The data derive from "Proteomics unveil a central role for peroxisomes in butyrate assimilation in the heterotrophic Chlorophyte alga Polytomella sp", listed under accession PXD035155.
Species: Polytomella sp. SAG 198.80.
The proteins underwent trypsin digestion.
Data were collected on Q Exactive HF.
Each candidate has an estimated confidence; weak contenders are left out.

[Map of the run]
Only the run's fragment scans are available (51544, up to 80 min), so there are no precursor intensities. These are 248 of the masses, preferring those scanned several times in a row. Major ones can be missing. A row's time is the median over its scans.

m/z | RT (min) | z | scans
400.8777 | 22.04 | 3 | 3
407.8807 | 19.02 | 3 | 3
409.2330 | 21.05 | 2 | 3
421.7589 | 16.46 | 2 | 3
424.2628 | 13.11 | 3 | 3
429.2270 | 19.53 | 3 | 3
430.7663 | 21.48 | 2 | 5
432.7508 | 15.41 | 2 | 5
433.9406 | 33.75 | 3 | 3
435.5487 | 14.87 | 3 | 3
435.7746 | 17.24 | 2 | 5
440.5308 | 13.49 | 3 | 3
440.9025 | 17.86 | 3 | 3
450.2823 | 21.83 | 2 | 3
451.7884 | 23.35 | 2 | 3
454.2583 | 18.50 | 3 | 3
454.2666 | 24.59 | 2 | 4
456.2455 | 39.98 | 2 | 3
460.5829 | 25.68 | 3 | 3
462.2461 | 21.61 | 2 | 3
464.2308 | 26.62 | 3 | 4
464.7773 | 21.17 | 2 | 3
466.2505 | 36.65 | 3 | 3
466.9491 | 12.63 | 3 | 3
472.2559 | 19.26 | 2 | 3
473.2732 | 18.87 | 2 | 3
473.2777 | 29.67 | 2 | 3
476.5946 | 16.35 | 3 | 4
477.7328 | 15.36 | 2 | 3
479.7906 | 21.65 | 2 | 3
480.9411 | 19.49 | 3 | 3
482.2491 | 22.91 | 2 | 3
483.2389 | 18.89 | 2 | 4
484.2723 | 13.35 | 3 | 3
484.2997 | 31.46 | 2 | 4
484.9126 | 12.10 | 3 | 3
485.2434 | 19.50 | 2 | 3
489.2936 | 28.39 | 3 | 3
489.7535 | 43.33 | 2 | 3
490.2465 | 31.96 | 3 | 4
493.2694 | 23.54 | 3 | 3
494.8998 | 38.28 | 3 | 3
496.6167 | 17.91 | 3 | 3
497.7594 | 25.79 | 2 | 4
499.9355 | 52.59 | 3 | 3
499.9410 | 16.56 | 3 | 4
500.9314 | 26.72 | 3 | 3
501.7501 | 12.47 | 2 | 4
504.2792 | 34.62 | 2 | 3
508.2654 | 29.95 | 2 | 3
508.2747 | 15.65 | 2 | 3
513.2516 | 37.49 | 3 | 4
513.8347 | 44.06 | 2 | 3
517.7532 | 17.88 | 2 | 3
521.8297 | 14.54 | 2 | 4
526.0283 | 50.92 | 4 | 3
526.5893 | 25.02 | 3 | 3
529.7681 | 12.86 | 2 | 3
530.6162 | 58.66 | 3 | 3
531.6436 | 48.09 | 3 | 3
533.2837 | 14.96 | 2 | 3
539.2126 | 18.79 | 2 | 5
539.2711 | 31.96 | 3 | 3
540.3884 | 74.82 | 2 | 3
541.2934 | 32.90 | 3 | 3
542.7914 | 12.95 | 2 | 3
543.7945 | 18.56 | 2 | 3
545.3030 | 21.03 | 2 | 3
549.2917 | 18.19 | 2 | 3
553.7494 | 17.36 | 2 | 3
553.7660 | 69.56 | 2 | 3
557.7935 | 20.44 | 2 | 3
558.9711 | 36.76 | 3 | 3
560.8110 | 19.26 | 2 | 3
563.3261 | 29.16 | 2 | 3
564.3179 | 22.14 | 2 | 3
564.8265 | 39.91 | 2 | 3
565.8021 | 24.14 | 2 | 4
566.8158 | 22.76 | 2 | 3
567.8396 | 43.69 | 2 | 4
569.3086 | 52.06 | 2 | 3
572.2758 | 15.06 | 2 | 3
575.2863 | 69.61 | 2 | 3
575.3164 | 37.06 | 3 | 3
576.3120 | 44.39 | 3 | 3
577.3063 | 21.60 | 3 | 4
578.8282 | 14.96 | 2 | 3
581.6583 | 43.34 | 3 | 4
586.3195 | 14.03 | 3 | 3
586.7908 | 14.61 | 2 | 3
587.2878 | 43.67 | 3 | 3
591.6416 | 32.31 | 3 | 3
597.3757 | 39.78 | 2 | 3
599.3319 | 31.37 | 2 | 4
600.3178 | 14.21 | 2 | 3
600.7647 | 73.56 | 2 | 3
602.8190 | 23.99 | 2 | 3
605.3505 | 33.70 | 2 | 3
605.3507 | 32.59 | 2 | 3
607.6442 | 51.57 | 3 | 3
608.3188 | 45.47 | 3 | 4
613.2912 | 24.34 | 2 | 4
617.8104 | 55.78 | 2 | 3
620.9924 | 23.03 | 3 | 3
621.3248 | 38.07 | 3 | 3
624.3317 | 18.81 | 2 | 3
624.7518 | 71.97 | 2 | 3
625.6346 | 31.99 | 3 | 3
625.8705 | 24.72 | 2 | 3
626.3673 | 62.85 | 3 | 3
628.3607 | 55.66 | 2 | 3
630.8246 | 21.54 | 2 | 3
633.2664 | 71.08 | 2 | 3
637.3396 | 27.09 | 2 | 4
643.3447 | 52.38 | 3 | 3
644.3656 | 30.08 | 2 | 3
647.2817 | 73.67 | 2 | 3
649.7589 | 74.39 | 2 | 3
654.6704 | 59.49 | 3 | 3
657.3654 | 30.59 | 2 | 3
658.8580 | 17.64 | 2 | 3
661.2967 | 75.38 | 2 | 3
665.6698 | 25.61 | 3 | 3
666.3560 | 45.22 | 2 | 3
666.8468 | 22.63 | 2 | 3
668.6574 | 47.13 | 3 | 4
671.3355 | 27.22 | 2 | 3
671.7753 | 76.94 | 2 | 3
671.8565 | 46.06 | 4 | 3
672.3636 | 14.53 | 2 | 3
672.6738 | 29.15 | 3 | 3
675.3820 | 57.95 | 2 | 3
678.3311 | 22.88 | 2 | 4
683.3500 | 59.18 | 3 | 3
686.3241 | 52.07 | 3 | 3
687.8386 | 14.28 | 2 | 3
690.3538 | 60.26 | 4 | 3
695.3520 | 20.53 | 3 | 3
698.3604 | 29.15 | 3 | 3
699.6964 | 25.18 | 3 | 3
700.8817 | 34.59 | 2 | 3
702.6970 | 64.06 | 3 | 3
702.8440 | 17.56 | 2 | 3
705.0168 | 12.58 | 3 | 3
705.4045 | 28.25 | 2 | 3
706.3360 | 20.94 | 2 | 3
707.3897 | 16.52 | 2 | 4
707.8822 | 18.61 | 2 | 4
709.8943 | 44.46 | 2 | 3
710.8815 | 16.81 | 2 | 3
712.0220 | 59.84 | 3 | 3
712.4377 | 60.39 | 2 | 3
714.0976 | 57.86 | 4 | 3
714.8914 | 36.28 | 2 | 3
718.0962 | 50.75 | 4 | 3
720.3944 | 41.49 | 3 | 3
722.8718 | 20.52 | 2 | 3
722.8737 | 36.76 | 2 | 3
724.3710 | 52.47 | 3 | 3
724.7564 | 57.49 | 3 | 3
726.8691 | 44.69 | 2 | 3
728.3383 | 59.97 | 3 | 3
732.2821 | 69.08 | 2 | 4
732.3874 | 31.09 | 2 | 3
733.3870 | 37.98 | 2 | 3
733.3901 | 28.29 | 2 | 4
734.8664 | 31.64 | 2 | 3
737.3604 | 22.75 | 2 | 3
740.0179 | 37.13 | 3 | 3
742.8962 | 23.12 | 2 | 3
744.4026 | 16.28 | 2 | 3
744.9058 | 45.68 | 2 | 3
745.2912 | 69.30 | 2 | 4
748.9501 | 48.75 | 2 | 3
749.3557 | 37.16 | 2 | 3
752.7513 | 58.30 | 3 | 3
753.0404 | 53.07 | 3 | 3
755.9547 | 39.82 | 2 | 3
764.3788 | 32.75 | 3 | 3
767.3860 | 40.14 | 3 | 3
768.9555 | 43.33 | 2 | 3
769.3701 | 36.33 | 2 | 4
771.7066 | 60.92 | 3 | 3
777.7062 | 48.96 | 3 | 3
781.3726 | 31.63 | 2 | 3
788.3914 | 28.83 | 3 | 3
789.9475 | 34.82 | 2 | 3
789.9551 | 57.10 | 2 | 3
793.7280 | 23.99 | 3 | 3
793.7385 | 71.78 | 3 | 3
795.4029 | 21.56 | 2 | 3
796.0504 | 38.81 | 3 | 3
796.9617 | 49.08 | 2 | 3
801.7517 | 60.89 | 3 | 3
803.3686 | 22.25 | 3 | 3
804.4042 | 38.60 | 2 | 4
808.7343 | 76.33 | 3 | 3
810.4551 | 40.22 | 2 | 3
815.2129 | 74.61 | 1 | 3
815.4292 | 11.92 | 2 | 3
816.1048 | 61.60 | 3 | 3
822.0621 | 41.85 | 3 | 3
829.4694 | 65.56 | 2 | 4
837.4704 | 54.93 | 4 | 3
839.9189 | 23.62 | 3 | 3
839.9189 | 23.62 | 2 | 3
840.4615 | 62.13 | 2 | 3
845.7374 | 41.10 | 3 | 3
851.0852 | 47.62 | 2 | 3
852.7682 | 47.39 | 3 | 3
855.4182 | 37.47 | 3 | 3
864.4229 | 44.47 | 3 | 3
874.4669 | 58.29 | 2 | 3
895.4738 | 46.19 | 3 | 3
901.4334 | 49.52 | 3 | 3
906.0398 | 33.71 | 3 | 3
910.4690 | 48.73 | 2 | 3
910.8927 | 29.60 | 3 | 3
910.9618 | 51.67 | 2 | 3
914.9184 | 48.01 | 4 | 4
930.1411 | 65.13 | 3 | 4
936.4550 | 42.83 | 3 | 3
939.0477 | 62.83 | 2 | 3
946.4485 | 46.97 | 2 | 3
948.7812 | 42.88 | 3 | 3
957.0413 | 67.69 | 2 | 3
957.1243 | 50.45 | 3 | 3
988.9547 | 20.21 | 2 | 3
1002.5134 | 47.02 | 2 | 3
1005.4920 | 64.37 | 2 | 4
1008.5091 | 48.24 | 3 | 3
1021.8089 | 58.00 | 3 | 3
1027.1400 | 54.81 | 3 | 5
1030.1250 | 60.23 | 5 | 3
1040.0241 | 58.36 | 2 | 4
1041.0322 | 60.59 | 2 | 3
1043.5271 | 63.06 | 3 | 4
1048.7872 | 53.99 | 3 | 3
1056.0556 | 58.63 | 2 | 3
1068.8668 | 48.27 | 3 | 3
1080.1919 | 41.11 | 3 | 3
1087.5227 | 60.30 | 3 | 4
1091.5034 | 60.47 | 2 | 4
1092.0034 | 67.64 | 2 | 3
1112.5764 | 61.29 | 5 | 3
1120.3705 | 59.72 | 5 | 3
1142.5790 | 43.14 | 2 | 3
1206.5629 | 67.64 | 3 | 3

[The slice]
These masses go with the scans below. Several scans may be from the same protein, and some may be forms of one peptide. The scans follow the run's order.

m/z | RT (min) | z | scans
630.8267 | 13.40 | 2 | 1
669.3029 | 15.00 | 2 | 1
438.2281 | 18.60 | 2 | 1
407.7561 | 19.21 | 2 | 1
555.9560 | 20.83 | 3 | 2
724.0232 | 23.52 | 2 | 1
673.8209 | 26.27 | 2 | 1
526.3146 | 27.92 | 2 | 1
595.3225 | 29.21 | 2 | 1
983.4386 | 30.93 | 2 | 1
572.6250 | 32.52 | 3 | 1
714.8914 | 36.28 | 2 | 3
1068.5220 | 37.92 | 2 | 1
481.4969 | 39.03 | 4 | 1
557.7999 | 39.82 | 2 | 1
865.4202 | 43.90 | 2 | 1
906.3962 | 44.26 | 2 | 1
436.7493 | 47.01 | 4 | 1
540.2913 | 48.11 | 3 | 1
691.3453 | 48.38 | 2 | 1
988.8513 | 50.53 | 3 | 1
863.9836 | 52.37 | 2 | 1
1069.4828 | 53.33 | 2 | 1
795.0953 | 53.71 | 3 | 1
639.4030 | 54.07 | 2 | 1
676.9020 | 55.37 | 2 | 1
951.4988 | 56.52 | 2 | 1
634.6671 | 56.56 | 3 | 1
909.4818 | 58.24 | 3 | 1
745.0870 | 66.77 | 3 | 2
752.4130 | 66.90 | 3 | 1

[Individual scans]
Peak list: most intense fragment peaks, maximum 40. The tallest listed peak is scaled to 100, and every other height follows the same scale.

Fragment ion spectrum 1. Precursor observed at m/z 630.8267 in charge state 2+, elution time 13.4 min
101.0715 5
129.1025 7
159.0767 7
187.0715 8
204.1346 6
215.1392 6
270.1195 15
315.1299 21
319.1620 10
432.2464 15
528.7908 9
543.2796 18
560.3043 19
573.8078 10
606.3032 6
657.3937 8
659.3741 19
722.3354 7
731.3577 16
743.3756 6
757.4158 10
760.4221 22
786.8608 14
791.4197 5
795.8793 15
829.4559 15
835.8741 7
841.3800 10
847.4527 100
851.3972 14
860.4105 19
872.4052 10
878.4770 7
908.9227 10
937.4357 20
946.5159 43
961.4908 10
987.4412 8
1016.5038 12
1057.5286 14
Matches:
  GEQVSTVQLDGK (secure, 99%)
Peak identities: y2 at 204.1346, y3 at 319.1620, y4 at 432.2464, y5 at 560.3043, y6 at 659.3741, y7 at 760.4221, y8 at 847.4527, y9 at 946.5159, b2 at 187.0715, b3 at 315.1299, y1-18 at 129.1025, y5-17 at 543.2796, y10-18(2+) at 528.7908, a2 at 159.0767, imm Q at 101.0715

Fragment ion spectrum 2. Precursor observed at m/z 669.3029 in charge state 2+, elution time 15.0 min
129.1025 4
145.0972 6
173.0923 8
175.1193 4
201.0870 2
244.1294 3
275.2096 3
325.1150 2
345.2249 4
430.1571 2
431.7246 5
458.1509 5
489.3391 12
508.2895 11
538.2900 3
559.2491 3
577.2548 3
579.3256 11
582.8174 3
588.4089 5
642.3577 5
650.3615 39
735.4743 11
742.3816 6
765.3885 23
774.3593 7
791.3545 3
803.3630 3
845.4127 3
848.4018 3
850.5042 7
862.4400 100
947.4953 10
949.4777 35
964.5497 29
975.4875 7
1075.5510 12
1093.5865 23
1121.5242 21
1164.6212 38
Matches:
  ESGDSPDAAYGLR (secure, 99%)
Peak identities: y1 at 175.1193, y3 at 345.2249, y4 at 508.2895, y5 at 579.3256, y6 at 650.3615, y7 at 765.3885, y8 at 862.4400, y8(2+) at 431.7246, y9 at 949.4777, y11 at 1121.5242, y8-17 at 845.4127, b5-18 at 458.1509

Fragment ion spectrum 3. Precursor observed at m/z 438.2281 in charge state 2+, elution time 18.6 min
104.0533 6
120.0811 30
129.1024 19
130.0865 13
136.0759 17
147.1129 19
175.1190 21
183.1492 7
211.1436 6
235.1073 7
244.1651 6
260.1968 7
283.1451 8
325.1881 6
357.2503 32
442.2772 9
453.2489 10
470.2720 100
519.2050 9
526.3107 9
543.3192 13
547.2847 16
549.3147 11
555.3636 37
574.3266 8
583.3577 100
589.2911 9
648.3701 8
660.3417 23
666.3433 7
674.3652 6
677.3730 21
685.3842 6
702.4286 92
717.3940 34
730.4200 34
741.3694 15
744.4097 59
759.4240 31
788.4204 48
Matches:
  MC(+57.02)LNPIK (probable, 95%)
Peak identities: y1 at 147.1129, y2 at 260.1968, y3 at 357.2503, y6 at 744.4097, b4 at 519.2050, y1-18 at 129.1024, y1-17 at 130.0865, imm M at 104.0533

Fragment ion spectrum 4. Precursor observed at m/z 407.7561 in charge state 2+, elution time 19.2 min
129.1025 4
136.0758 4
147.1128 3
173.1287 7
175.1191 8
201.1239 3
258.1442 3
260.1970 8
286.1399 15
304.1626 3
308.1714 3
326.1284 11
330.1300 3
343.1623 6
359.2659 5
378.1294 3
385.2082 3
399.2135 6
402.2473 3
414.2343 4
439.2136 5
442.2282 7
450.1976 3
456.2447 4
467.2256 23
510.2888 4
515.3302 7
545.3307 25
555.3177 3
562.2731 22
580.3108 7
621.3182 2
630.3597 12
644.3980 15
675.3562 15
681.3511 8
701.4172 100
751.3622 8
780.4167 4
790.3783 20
Matches:
  IGVGEVIK (secure, 98%)
Peak identities: y1 at 147.1128, y2 at 260.1970, y3 at 359.2659, y5 at 545.3307, y6 at 644.3980, y7 at 701.4172, b5 at 456.2447, b6 at 555.3177, y1-18 at 129.1025, internal VGE at 286.1399, internal GVGE at 343.1623, internal VGEV at 385.2082
Looks chimeric with: MGHLVTLYER (3+, m/z 406.88): y1 at 175.1191, y2 at 304.1626, b3 at 326.1284, b4 at 439.2136, y3 at 467.2256, y4 at 580.3108

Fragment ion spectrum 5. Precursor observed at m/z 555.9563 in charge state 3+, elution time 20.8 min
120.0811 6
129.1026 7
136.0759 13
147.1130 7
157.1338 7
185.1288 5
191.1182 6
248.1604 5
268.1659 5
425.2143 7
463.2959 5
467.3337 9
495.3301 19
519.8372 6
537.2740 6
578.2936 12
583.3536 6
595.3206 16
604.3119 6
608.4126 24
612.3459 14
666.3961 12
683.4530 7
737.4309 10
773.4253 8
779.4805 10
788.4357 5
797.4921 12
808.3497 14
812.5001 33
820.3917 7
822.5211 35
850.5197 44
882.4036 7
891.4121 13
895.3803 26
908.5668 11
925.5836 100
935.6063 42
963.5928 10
Matches:
  KGPLVIYSDDC(+57.02)GITK (secure, 99%)
Peak identities: y1 at 147.1130, y2 at 248.1604, y5 at 578.2936, y7 at 808.3497, y8 at 895.3803, b5 at 495.3301, b6 at 608.4126, y1-18 at 129.1026, a5 at 467.3337, internal GPL at 268.1659, imm Y at 136.0759
Looks chimeric with: ALLERPGLLK (2+, m/z 555.36): b2 at 185.1288, b5 at 583.3536, y6 at 683.4530, b7 at 737.4309, y7 at 812.5001, b8 at 850.5197, y8 at 925.5836, b9 at 963.5928

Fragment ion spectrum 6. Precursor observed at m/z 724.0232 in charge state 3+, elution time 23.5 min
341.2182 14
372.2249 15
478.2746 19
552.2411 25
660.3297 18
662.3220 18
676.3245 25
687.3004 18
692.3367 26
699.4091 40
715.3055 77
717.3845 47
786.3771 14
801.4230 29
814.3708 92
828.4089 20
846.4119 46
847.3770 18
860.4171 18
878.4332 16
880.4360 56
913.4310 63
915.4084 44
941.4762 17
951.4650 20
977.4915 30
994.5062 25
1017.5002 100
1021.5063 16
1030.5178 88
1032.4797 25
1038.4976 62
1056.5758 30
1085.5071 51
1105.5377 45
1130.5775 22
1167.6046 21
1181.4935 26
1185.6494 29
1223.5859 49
Matches: unidentified

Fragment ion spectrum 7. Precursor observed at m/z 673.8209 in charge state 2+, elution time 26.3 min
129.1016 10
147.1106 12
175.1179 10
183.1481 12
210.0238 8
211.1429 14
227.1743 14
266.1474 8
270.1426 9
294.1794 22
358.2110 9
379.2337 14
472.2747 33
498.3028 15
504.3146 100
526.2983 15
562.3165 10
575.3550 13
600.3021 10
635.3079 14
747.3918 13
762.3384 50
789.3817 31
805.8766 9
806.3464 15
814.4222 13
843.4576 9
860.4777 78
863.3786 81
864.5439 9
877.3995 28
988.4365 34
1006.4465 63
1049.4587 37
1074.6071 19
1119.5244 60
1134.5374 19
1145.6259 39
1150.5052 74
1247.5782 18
Matches:
  VPTWTGGGPGMMR (secure, 99%)
Peak identities: y1 at 175.1179, y8 at 762.3384, y9 at 863.3786, y10 at 1049.4587, y11 at 1150.5052

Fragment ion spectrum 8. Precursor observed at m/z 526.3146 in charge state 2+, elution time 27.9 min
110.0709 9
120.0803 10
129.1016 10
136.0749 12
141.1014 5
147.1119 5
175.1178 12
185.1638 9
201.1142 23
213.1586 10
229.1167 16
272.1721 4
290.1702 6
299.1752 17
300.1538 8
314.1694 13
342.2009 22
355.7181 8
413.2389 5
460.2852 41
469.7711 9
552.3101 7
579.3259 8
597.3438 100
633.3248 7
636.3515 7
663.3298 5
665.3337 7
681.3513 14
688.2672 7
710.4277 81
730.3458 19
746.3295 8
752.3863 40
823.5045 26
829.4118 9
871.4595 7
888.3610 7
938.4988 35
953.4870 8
Matches:
  LDILHSVVR (secure, 99%)
Peak identities: y1 at 175.1178, y4 at 460.2852, y5 at 597.3438, y5(2+) at 299.1752, y6 at 710.4277, y6(2+) at 355.7181, y7 at 823.5045, y8(2+) at 469.7711, b2 at 229.1167, b3 at 342.2009, y5-18(2+) at 290.1702, imm H at 110.0709

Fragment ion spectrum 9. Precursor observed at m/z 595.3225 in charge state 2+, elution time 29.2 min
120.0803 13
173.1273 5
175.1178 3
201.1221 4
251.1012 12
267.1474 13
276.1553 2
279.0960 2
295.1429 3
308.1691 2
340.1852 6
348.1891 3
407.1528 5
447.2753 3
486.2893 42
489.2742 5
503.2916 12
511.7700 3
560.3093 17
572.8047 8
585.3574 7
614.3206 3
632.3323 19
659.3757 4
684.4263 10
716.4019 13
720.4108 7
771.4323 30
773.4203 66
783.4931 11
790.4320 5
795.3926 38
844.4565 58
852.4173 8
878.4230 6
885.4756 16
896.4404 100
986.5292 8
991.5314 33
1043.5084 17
Matches:
  DYQVVVPLEK (secure, 99%)
Peak identities: y2 at 276.1553, y4 at 486.2893, y5 at 585.3574, y6 at 684.4263, y7 at 783.4931, b2 at 279.0960, b3 at 407.1528, y8-18(2+) at 447.2753, a2 at 251.1012
Looks chimeric with: FFTYEQLSR (2+, m/z 595.79): y1 at 175.1178, b2 at 295.1429, y4 at 503.2916, y5 at 632.3323, y6 at 795.3926, y7 at 896.4404, y8 at 1043.5084

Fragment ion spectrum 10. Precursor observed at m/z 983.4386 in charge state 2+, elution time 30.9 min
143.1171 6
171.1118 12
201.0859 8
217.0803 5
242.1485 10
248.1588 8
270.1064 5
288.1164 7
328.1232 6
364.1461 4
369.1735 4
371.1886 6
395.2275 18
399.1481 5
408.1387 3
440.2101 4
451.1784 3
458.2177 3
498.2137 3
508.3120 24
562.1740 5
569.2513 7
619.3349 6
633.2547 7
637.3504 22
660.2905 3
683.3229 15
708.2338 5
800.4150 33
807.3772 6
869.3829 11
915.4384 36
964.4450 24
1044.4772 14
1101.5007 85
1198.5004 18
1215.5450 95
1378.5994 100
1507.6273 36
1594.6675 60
Matches:
  AVAESEYNGEDYELFTK selected as M+1 (secure, 99%)
Peak identities: y2 at 248.1588, y3 at 395.2275, y4 at 508.3120, y5 at 637.3504, y6 at 800.4150, y7 at 915.4384, y8 at 1044.4772, y9 at 1101.5007, y10 at 1215.5450, y11 at 1378.5994, y12 at 1507.6273, y13 at 1594.6675, b2 at 171.1118, b3 at 242.1485, b4 at 371.1886, b5 at 458.2177, y5-18 at 619.3349, y10-17 at 1198.5004, b5-18 at 440.2101, b6-18 at 569.2513, a2 at 143.1171, internal AE at 201.0859, internal ES at 217.0803, internal AES-18 at 270.1064, internal AES at 288.1164, internal EDY at 408.1387

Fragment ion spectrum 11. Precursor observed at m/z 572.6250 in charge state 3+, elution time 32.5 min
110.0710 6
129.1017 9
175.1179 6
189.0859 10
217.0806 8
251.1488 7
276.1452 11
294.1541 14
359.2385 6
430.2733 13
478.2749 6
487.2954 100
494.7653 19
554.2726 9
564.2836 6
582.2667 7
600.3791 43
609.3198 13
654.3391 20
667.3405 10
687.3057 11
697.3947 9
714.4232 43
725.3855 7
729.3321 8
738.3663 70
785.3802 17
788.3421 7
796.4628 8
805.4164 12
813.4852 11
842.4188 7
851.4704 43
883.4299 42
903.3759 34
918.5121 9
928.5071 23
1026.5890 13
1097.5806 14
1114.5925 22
Matches:
  SEEQKWDVNLGALAR (secure, 99%)
Peak identities: y1 at 175.1179, y3 at 359.2385, y4 at 430.2733, y5 at 487.2954, y6 at 600.3791, y7 at 714.4232, y8 at 813.4852, y9 at 928.5071, y10 at 1114.5925, b2 at 217.0806, b6 at 788.3421, b7 at 903.3759, y7-17 at 697.3947, y8-17 at 796.4628, y10-17 at 1097.5806, a2 at 189.0859

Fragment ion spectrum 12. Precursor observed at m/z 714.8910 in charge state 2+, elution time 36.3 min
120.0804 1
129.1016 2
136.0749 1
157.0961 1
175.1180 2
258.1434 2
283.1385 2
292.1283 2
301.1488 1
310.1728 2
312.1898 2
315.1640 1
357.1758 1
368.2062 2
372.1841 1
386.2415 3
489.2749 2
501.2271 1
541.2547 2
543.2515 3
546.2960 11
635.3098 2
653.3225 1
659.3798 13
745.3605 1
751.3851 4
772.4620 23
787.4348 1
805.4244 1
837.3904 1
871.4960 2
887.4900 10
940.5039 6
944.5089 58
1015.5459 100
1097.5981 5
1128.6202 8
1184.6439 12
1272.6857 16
Matches:
  GVSGIAGDILGSQVR (secure, 99%)
Peak identities: y1 at 175.1180, y4 at 489.2749, y5 at 546.2960, y6 at 659.3798, y7 at 772.4620, y8 at 887.4900, y9 at 944.5089, y10 at 1015.5459, y11 at 1128.6202, y13 at 1272.6857, b2 at 157.0961, b4 at 301.1488, b11 at 940.5039, b4-18 at 283.1385, a2 at 129.1016, internal SGI at 258.1434, internal SQV at 315.1640, internal IAGD at 357.1758, internal GSQV at 372.1841

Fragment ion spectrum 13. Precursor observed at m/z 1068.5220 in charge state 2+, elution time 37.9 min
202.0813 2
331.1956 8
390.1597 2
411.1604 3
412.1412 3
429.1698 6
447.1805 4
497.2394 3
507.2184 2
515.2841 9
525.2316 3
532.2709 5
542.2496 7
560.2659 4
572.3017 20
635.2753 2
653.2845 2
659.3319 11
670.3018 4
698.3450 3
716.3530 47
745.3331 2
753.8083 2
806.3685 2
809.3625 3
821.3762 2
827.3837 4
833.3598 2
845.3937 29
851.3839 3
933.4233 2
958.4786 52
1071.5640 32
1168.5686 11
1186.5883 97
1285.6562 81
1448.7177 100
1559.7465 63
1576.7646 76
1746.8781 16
Matches:
  TSNSGIQYVDILEGSGPSPSK (secure, 99%)
Peak identities: y3 at 331.1956, y5 at 515.2841, y6 at 572.3017, y7 at 659.3319, y8 at 716.3530, y9 at 845.3937, y10 at 958.4786, y11 at 1071.5640, y12 at 1186.5883, y13 at 1285.6562, y14 at 1448.7177, y15 at 1576.7646, y17 at 1746.8781, b4 at 390.1597, b5 at 447.1805, b6 at 560.2659, b8 at 851.3839, y8-18 at 698.3450, y9-18 at 827.3837, y12-18 at 1168.5686, y15-17 at 1559.7465, b5-18 at 429.1698, b6-18 at 542.2496, b9-17 at 933.4233, a6 at 532.2709, internal SN at 202.0813

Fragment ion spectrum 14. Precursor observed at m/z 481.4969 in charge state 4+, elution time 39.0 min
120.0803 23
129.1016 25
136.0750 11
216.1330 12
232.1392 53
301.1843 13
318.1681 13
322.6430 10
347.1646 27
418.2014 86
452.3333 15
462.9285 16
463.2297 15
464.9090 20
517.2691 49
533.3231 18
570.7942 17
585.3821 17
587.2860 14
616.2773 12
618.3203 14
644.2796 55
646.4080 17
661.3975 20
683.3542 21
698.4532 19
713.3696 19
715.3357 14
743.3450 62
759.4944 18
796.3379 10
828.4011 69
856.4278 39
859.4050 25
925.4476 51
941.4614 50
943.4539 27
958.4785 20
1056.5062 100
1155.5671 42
Matches:
  SKPFFDHVLSFTVADGR (secure, 99%)
Peak identities: y2 at 232.1392, y3 at 347.1646, y4 at 418.2014, y5 at 517.2691, y6 at 618.3203, b2 at 216.1330, b7 at 859.4050, b8 at 958.4785, b10-18(2+) at 570.7942, internal PFFDH at 644.2796, internal PFFDHV at 743.3450, imm F at 120.0803

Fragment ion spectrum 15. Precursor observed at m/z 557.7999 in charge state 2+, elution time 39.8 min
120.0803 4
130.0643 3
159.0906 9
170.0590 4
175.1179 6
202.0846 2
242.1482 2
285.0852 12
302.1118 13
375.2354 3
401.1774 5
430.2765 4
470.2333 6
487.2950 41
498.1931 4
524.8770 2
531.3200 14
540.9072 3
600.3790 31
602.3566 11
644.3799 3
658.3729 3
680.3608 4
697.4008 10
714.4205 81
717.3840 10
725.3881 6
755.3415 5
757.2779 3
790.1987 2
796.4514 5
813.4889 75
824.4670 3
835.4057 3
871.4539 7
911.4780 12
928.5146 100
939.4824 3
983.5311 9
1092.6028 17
Against scan 11, this peptide measures about 601.27 Da lighter. The peaks in common include scan 11's y1, y4, y5, y6, y7, y8 and y9. Shifted by that mass: scan 11's b7 to 302.1118 (b2 here).
Matches:
  WDVNLGALAR (secure, 99%)
Peak identities: y1 at 175.1179, y4 at 430.2765, y5 at 487.2950, y6 at 600.3790, y7 at 714.4205, y8 at 813.4889, y9 at 928.5146, b2 at 302.1118, b3 at 401.1774, y7-17 at 697.4008, b4-17 at 498.1931, internal LGA at 242.1482, imm W at 159.0906

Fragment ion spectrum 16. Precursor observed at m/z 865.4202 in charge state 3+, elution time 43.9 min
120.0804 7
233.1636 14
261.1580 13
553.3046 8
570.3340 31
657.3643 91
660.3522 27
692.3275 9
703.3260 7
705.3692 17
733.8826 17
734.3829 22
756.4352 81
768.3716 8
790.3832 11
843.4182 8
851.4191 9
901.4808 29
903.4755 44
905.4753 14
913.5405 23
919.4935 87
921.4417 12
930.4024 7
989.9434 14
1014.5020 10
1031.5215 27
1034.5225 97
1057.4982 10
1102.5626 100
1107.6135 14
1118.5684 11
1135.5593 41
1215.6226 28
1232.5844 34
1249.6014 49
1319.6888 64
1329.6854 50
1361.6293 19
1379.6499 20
Matches:
  IFASSFGGATIYENTDYVSPNAIR selected as M+1 (favoured, 80%)
  IFASSFGGATIYEN(+0.98)TDYVSPNAIR (outside chance, 5%)
The extra dalton could be deamidation or an isotope peak.
Peak identities for the leading candidate: y5 at 570.3340, y6 at 657.3643, y7 at 756.4352, y8 at 919.4935, y9 at 1034.5225, y10 at 1135.5593, y11 at 1249.6014, b2 at 261.1580, y5-17 at 553.3046, y8-18 at 901.4808, y11-17 at 1232.5844, y12-17 at 1361.6293, b7-18 at 692.3275, b10-18 at 921.4417, a2 at 233.1636, imm F at 120.0804

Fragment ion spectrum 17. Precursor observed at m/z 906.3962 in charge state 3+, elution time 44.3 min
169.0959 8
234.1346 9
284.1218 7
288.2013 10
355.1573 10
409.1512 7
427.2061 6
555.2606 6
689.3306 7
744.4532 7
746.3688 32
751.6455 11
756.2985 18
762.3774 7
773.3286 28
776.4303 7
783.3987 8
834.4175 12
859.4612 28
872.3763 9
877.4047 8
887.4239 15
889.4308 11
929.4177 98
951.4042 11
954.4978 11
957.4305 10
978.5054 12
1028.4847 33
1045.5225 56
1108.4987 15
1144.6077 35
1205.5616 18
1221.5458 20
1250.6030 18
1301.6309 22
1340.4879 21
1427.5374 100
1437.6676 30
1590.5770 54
Matches: no peptide assigned

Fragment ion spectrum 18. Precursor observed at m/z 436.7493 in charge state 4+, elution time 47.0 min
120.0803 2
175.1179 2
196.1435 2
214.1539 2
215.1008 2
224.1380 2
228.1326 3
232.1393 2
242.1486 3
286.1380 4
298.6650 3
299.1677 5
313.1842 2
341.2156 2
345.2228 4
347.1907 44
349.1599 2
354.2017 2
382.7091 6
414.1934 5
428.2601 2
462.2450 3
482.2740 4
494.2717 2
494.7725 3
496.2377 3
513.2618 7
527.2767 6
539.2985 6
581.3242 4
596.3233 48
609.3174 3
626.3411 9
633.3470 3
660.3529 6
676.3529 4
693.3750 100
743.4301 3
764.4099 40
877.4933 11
Matches:
  VDALNLLQLAPGGHLGR (secure, 99%)
Peak identities: y1 at 175.1179, y2 at 232.1393, y3 at 345.2228, y5 at 539.2985, y6 at 596.3233, y6(2+) at 298.6650, y7 at 693.3750, y7(2+) at 347.1907, y8 at 764.4099, y8(2+) at 382.7091, y9 at 877.4933, b2 at 215.1008, b3 at 286.1380, b5 at 513.2618, b6 at 626.3411, y7-17 at 676.3529, b5-17 at 496.2377, b6-17 at 609.3174, internal LQ-28 at 214.1539, internal LN at 228.1326, internal LQ at 242.1486, internal ALN at 299.1677, internal QLA at 313.1842, internal LNL at 341.2156, internal PGGH at 349.1599, internal DALN at 414.1934, internal PGGHL at 462.2450

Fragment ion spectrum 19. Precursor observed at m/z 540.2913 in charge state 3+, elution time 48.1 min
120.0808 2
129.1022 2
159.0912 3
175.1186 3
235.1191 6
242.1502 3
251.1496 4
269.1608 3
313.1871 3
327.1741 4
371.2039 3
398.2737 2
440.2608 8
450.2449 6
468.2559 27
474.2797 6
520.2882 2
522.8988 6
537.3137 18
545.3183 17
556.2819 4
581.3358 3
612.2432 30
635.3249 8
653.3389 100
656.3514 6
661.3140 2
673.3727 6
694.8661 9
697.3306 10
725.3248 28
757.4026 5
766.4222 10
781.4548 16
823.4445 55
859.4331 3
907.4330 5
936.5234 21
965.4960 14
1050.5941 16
Matches:
  HLMDDIISLIPHSK (secure, 99%)
Peak identities: y3 at 371.2039, y4 at 468.2559, y5 at 581.3358, y7 at 781.4548, b2 at 251.1496, b5 at 612.2432, b6 at 725.3248, y1-18 at 129.1022, y4-18 at 450.2449, b8-18 at 907.4330, a6 at 697.3306

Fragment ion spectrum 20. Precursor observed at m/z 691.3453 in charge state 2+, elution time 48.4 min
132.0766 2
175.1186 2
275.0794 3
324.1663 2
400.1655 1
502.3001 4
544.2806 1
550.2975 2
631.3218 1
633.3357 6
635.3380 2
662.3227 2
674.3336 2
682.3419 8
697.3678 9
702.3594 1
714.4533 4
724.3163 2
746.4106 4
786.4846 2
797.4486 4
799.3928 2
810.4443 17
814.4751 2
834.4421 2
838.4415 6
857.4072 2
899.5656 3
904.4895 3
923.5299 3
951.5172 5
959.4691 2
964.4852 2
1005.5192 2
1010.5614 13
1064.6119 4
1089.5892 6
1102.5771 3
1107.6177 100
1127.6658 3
Matches:
  NC(+57.02)PSILFFEVR (secure, 99%)
Peak identities: y1 at 175.1186, y4 at 550.2975, y5 at 697.3678, y6 at 810.4443, y7 at 923.5299, y8 at 1010.5614, y9 at 1107.6177, b2 at 275.0794, parent-18(2+) at 682.3419

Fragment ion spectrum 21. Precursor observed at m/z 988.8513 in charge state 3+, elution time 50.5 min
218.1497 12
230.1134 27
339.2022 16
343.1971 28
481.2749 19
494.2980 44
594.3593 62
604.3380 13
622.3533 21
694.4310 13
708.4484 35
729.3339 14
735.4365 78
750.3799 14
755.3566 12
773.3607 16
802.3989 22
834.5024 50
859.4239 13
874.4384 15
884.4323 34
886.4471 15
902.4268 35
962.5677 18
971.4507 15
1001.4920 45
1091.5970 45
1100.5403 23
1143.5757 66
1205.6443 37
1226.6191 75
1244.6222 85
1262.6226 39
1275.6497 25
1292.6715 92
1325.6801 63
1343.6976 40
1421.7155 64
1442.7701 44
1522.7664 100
Matches:
  SAALVSDELKETVVTESNEQVLQYLAK (secure, 99%)
Peak identities: y2 at 218.1497, y4 at 494.2980, y5 at 622.3533, y6 at 735.4365, y7 at 834.5024, y8 at 962.5677, y9 at 1091.5970, y10 at 1205.6443, y11 at 1292.6715, y12 at 1421.7155, y13 at 1522.7664, b3 at 230.1134, b4 at 343.1971, b8 at 773.3607, b9 at 886.4471, b11 at 1143.5757, b12 at 1244.6222, b13 at 1343.6976, b14 at 1442.7701, y11-17 at 1275.6497, b8-18 at 755.3566, b12-18 at 1226.6191, b13-18 at 1325.6801

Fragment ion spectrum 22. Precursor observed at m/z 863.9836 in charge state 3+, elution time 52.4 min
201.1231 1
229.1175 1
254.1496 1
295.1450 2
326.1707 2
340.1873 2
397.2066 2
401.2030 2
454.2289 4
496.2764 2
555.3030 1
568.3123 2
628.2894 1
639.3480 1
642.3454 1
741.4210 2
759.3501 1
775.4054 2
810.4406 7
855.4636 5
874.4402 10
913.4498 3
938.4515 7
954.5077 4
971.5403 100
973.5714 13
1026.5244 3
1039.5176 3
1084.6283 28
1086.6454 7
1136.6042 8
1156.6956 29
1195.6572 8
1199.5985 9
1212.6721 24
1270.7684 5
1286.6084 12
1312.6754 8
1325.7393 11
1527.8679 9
Matches: no peptide assigned

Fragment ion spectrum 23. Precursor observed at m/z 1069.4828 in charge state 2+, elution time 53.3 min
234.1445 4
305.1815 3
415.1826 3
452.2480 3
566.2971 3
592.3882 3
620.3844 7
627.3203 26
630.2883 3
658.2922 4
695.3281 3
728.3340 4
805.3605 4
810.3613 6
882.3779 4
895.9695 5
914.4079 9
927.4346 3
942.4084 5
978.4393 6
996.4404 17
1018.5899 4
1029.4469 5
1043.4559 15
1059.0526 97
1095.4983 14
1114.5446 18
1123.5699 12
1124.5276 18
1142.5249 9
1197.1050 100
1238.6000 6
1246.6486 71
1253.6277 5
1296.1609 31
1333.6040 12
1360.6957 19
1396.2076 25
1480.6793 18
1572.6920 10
Matches:
  VDAEGWFHTVWDENFASK (secure, 99%)
Peak identities: y2 at 234.1445, y3 at 305.1815, y4 at 452.2480, y5 at 566.2971, y6 at 695.3281, y7 at 810.3613, y8 at 996.4404, y9 at 1095.4983, y11 at 1333.6040, y12 at 1480.6793, b4 at 415.1826, b6 at 658.2922, b7 at 805.3605, b8 at 942.4084, b9 at 1043.4559, b10 at 1142.5249, b13 at 1572.6920, y8-18 at 978.4393, b10-18 at 1124.5276, a6 at 630.2883, a8 at 914.4079

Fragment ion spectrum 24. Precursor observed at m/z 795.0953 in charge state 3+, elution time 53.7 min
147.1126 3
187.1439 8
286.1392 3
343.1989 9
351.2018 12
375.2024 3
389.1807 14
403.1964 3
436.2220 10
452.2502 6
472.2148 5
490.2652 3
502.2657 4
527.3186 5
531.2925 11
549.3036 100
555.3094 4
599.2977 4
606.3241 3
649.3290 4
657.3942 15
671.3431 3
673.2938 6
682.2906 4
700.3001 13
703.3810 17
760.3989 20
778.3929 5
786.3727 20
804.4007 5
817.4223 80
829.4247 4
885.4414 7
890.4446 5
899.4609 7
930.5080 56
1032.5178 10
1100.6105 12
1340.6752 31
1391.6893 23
Matches:
  IGVGEVIKGWDEGILGGPGISAMK (probable, 90%)
Peak identities: y1 at 147.1126, y4 at 436.2220, y5 at 549.3036, y6 at 606.3241, y7 at 703.3810, y8 at 760.3989, y9 at 817.4223, y10 at 930.5080, y12 at 1100.6105, b6 at 555.3094, b13 at 1340.6752, y5-18 at 531.2925, a6 at 527.3186, internal VGE at 286.1392

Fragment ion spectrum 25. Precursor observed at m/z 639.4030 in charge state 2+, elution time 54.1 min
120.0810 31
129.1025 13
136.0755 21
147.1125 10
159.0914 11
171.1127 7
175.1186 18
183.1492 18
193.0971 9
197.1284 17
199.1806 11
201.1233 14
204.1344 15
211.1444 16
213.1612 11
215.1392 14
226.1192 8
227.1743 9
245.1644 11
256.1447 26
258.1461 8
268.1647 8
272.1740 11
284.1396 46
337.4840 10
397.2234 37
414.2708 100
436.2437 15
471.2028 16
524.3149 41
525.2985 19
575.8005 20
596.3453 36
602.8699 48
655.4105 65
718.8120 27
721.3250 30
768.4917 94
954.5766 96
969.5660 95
Matches:
  LLPWLIQPIGK (secure, 99%)
Peak identities: y1 at 147.1125, y2 at 204.1344, y4 at 414.2708, y6 at 655.4105, y7 at 768.4917, y8 at 954.5766, b2 at 227.1743, y1-18 at 129.1025, y5-17 at 525.2985, a2 at 199.1806, internal PIG at 268.1647, internal LPW at 397.2234, imm W at 159.0914

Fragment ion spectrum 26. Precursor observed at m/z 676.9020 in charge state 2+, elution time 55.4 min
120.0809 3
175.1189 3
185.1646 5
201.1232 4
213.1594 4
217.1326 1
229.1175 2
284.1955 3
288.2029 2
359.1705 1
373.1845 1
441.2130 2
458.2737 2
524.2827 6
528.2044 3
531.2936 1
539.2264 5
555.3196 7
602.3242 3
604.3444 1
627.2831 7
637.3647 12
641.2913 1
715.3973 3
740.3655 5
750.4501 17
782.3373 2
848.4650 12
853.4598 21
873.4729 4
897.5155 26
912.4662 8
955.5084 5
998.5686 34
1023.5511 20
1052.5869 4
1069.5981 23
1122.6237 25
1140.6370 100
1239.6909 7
Matches:
  IVAATFILSYVR (secure, 99%)
Peak identities: y1 at 175.1189, y4 at 524.2827, y5 at 637.3647, y6 at 750.4501, y7 at 897.5155, y8 at 998.5686, y9 at 1069.5981, y10 at 1140.6370, y11 at 1239.6909, b2 at 213.1594, b3 at 284.1955, y9-17 at 1052.5869, y10-18 at 1122.6237, a2 at 185.1646, internal LS at 201.1232, imm F at 120.0809

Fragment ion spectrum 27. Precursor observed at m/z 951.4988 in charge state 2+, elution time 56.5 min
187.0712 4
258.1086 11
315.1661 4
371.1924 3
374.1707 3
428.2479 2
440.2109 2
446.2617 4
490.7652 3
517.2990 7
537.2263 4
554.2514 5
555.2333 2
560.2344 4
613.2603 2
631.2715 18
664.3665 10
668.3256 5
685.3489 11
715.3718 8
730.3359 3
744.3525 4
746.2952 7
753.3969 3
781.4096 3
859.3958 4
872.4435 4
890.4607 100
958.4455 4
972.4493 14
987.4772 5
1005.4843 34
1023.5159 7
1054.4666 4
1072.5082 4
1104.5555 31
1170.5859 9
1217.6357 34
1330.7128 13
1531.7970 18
Matches:
  DAALSNLLVDPEFAADLK (secure, 99%)
Peak identities: y4 at 446.2617, y5 at 517.2990, y6 at 664.3665, y8 at 890.4607, y9 at 1005.4843, y10 at 1104.5555, y11 at 1217.6357, y12 at 1330.7128, y14 at 1531.7970, b2 at 187.0712, b3 at 258.1086, b4 at 371.1924, b7 at 685.3489, y4-18 at 428.2479, y8-18 at 872.4435, y9-18 at 987.4772, b5-18 at 440.2109, b6-18 at 554.2514, b6-17 at 555.2333, b7-17 at 668.3256, b8-17 at 781.4096, internal LSN at 315.1661, internal PEF at 374.1707, internal PEFAAD at 631.2715

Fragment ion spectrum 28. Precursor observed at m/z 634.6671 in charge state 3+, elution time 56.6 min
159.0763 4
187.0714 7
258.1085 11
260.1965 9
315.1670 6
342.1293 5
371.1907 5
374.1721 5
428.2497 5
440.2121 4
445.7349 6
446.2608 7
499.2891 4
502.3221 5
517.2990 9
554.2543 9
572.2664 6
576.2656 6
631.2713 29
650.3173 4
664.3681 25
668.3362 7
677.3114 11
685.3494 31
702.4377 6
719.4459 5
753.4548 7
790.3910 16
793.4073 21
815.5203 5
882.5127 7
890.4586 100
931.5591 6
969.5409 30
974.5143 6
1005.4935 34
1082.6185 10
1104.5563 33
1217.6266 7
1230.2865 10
Same neutral mass as scan 27, in a different charge state and at about the same time. Shared peaks include scan 27's b4, b7, y4, y5, y6, y8, y9 and y10.
Matches:
  DAALSNLLVDPEFAADLK (secure, 99%)
Peak identities: y2 at 260.1965, y4 at 446.2608, y5 at 517.2990, y6 at 664.3681, y7 at 793.4073, y8 at 890.4586, y8(2+) at 445.7349, y9 at 1005.4935, y10 at 1104.5563, b2 at 187.0714, b3 at 258.1085, b4 at 371.1907, b6 at 572.2664, b7 at 685.3494, y4-18 at 428.2497, y5-18 at 499.2891, b5-18 at 440.2121, b6-18 at 554.2543, a2 at 159.0763, internal LSN at 315.1670, internal DPE at 342.1293, internal PEF at 374.1721, internal PEFAAD at 631.2713

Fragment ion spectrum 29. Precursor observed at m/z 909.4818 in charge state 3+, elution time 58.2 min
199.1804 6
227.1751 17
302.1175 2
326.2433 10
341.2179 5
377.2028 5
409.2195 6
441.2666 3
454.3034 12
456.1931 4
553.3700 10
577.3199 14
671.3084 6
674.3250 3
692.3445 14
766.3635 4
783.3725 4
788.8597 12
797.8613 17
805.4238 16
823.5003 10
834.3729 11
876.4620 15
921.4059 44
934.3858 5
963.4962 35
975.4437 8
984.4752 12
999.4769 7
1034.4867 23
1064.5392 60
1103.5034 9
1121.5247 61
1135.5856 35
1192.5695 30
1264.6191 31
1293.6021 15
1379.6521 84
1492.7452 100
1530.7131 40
Matches:
  VVALAVVNGLPVPGM(+15.99)TASLSYFDAYR (probable, 90%)
Peak identities: y3 at 409.2195, y5 at 671.3084, y6 at 834.3729, y7 at 921.4059, y8 at 1034.4867, y9 at 1121.5247, y10 at 1192.5695, y11 at 1293.6021, y14(2+) at 797.8613, b5 at 454.3034, b6 at 553.3700, b9 at 823.5003, y9-18 at 1103.5034, y14-64 at 1530.7131, y14-18(2+) at 788.8597, internal PGM(+15.99) at 302.1175

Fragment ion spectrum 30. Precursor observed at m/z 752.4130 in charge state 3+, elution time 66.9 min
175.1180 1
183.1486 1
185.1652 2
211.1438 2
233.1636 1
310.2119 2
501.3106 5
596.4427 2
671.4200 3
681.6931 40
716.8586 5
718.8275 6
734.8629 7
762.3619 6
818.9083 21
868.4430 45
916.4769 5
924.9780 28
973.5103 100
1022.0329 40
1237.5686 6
Matches:
  LVPPLVITNEEIDEAVAAIAR, carrying a sodium ion in place of a proton (+21.982 Da) at an undetermined site (uncertain, 40%)
Peak identities: y1 at 175.1180, y5 at 501.3106, y7 at 671.4200, y14(2+) at 762.3619, y15(2+) at 818.9083, y16(2+) at 868.4430, y17(2+) at 924.9780, y18(2+) at 973.5103, y19(2+) at 1022.0329, y19(3+) at 681.6931, b3 at 310.2119, y17-17(2+) at 916.4769, a2 at 185.1652, internal PL-28 at 183.1486, internal PL at 211.1438

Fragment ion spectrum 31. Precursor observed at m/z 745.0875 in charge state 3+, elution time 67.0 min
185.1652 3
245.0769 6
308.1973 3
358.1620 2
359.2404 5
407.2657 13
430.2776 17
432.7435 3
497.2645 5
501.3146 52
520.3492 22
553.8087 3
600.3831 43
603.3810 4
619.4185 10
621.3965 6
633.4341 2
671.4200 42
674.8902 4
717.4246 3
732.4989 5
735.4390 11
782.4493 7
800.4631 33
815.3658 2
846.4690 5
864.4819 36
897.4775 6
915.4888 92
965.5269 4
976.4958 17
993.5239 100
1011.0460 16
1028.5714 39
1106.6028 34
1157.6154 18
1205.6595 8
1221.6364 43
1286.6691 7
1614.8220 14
Matches:
  LVPPLVITNEEIDEAVAAIAR (secure, 99%)
Peak identities: y3 at 359.2404, y4 at 430.2776, y5 at 501.3146, y6 at 600.3831, y7 at 671.4200, y8 at 800.4631, y9 at 915.4888, y10 at 1028.5714, y11 at 1157.6154, y12 at 1286.6691, y15 at 1614.8220, y19(2+) at 1011.0460, b4 at 407.2657, b5 at 520.3492, b6 at 619.4185, b7 at 732.4989, y8-18 at 782.4493, y9-18 at 897.4775, a2 at 185.1652, internal DE at 245.0769, internal PPL at 308.1973, internal EID at 358.1620, internal PPLVIT at 621.3965

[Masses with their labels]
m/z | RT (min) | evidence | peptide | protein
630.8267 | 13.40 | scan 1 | GEQVSTVQLDGK | Large ribosomal subunit protein uL4m (A0A7S0UN74)
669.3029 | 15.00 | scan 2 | ESGDSPDAAYGLR | Major facilitator superfamily (MFS) profile domain-containing protein (A0A7S0YI33)
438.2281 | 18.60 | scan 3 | MC(+57.02)LNPIK | Brix domain-containing protein (A0A7S0VNY4)
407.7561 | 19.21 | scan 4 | IGVGEVIK | peptidylprolyl isomerase (A0A7S0YIP7)
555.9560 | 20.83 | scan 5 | KGPLVIYSDDC(+57.02)GITK | Large ribosomal subunit protein uL4 C-terminal domain-containing protein (A0A7S0UQD0)
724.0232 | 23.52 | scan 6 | unassigned | -
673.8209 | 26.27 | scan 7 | VPTWTGGGPGMMR | Cytokinin riboside 5'-monophosphate phosphoribohydrolase (A0A7S0Y9S3)
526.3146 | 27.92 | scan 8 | LDILHSVVR | Large ribosomal subunit protein uL4m (A0A7S0UN74)
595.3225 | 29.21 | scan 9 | DYQVVVPLEK | Brix domain-containing protein (A0A7S0VNY4)
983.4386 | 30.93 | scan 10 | AVAESEYNGEDYELFTK selected as M+1 | Large ribosomal subunit protein uL4 C-terminal domain-containing protein (A0A7S0UQD0)
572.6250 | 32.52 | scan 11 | SEEQKWDVNLGALAR | phosphogluconate dehydrogenase (NADP(+)-dependent, decarboxylating) (A0A6U0UI60)
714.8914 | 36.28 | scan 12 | GVSGIAGDILGSQVR | Major facilitator superfamily (MFS) profile domain-containing protein (A0A7S0YI33)
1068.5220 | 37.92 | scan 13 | TSNSGIQYVDILEGSGPSPSK | peptidylprolyl isomerase (A0A7S0YIP7)
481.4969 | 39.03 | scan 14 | SKPFFDHVLSFTVADGR | Brix domain-containing protein (A0A7S0VNY4)
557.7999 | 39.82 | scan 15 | WDVNLGALAR | phosphogluconate dehydrogenase (NADP(+)-dependent, decarboxylating) (A0A6U0UI60)
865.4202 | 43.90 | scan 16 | IFASSFGGATIYENTDYVSPNAIR selected as M+1 (uncertain) | Brix domain-containing protein (A0A7S0VNY4)
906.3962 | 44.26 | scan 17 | unassigned | -
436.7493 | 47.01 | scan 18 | VDALNLLQLAPGGHLGR | Large ribosomal subunit protein uL4 C-terminal domain-containing protein (A0A7S0UQD0)
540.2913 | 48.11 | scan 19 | HLMDDIISLIPHSK | Brix domain-containing protein (A0A7S0VNY4)
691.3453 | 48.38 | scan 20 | NC(+57.02)PSILFFEVR | Brix domain-containing protein (A0A7S0VNY4)
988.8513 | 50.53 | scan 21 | SAALVSDELKETVVTESNEQVLQYLAK | Cytokinin riboside 5'-monophosphate phosphoribohydrolase (A0A7S0Y9S3)
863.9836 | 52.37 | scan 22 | unassigned | -
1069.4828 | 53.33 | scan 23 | VDAEGWFHTVWDENFASK | phosphogluconate dehydrogenase (NADP(+)-dependent, decarboxylating) (A0A6U0UI60)
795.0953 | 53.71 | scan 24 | IGVGEVIKGWDEGILGGPGISAMK | peptidylprolyl isomerase (A0A7S0YIP7)
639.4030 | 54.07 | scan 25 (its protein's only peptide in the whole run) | LLPWLIQPIGK | Dynein axonemal assembly factor 5 HEAT-repeat domain-containing protein (A0A7S0VM69) (rests on one peptide)
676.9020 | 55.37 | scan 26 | IVAATFILSYVR | Mitochondrial carrier protein (A0A7S0YRZ3)
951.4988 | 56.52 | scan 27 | DAALSNLLVDPEFAADLK | phosphogluconate dehydrogenase (NADP(+)-dependent, decarboxylating) (A0A6U0UI60)
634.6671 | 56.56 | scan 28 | DAALSNLLVDPEFAADLK | phosphogluconate dehydrogenase (NADP(+)-dependent, decarboxylating) (A0A6U0UI60)
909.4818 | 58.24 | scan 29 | VVALAVVNGLPVPGM(+15.99)TASLSYFDAYR | phosphogluconate dehydrogenase (NADP(+)-dependent, decarboxylating) (A0A6U0UI60)
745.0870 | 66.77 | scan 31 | LVPPLVITNEEIDEAVAAIAR | Acetylornithine aminotransferase (A6XGV6)
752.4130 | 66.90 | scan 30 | LVPPLVITNEEIDEAVAAIAR, carrying a sodium ion in place of a proton (+21.982 Da) at an undetermined site (only a guess) | Acetylornithine aminotransferase (A6XGV6), if the peptide is right

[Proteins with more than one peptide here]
- Scans 1 and 8: 2 peptides of Large ribosomal subunit protein uL4m (PPAR00522_LOCUS1168, A0A7S0UN74, Polytomella parva). These scans cover residues 103-114 and 122-130 of its 338 residues.
- Scans 2 and 12: 2 peptides of Major facilitator superfamily (MFS) profile domain-containing protein (PPAR00522_LOCUS13057, A0A7S0YI33, Polytomella parva). These scans cover residues 152-166 and 229-241 of its 555 residues.
- Scans 3, 9, 14, 16, 19 and 20: 6 peptides of Brix domain-containing protein (PPAR00522_LOCUS21075, A0A7S0VNY4, Polytomella parva). These scans cover residues 55-68, 90-100, 177-193, 198-207 and 224-254 of its 262 residues.
- Scans 4, 13 and 24: 3 peptides of peptidylprolyl isomerase (PPAR00522_LOCUS13563, A0A7S0YIP7, Polytomella parva). These scans cover residues 48-68 and 100-123 of its 162 residues.
- Scans 5, 10 and 18: 3 peptides of Large ribosomal subunit protein uL4 C-terminal domain-containing protein (PPAR00522_LOCUS1635, A0A7S0UQD0, Polytomella parva). These scans cover residues 204-218, 231-247 and 376-392 of its 399 residues.
- Scans 7 and 21: 2 peptides of Cytokinin riboside 5'-monophosphate phosphoribohydrolase (PPAR00522_LOCUS1084, A0A7S0Y9S3, Polytomella parva). These scans cover residues 135-147 and 271-297 of its 361 residues.
- Scans 11, 15, 23, 27, 28 and 29: 5 peptides of phosphogluconate dehydrogenase (NADP(+)-dependent, decarboxylating) (PPAR00522_LOCUS3815, A0A6U0UI60, Polytomella parva). These scans cover residues 50-64, 87-104, 113-138 and 162-179 of its 189 residues.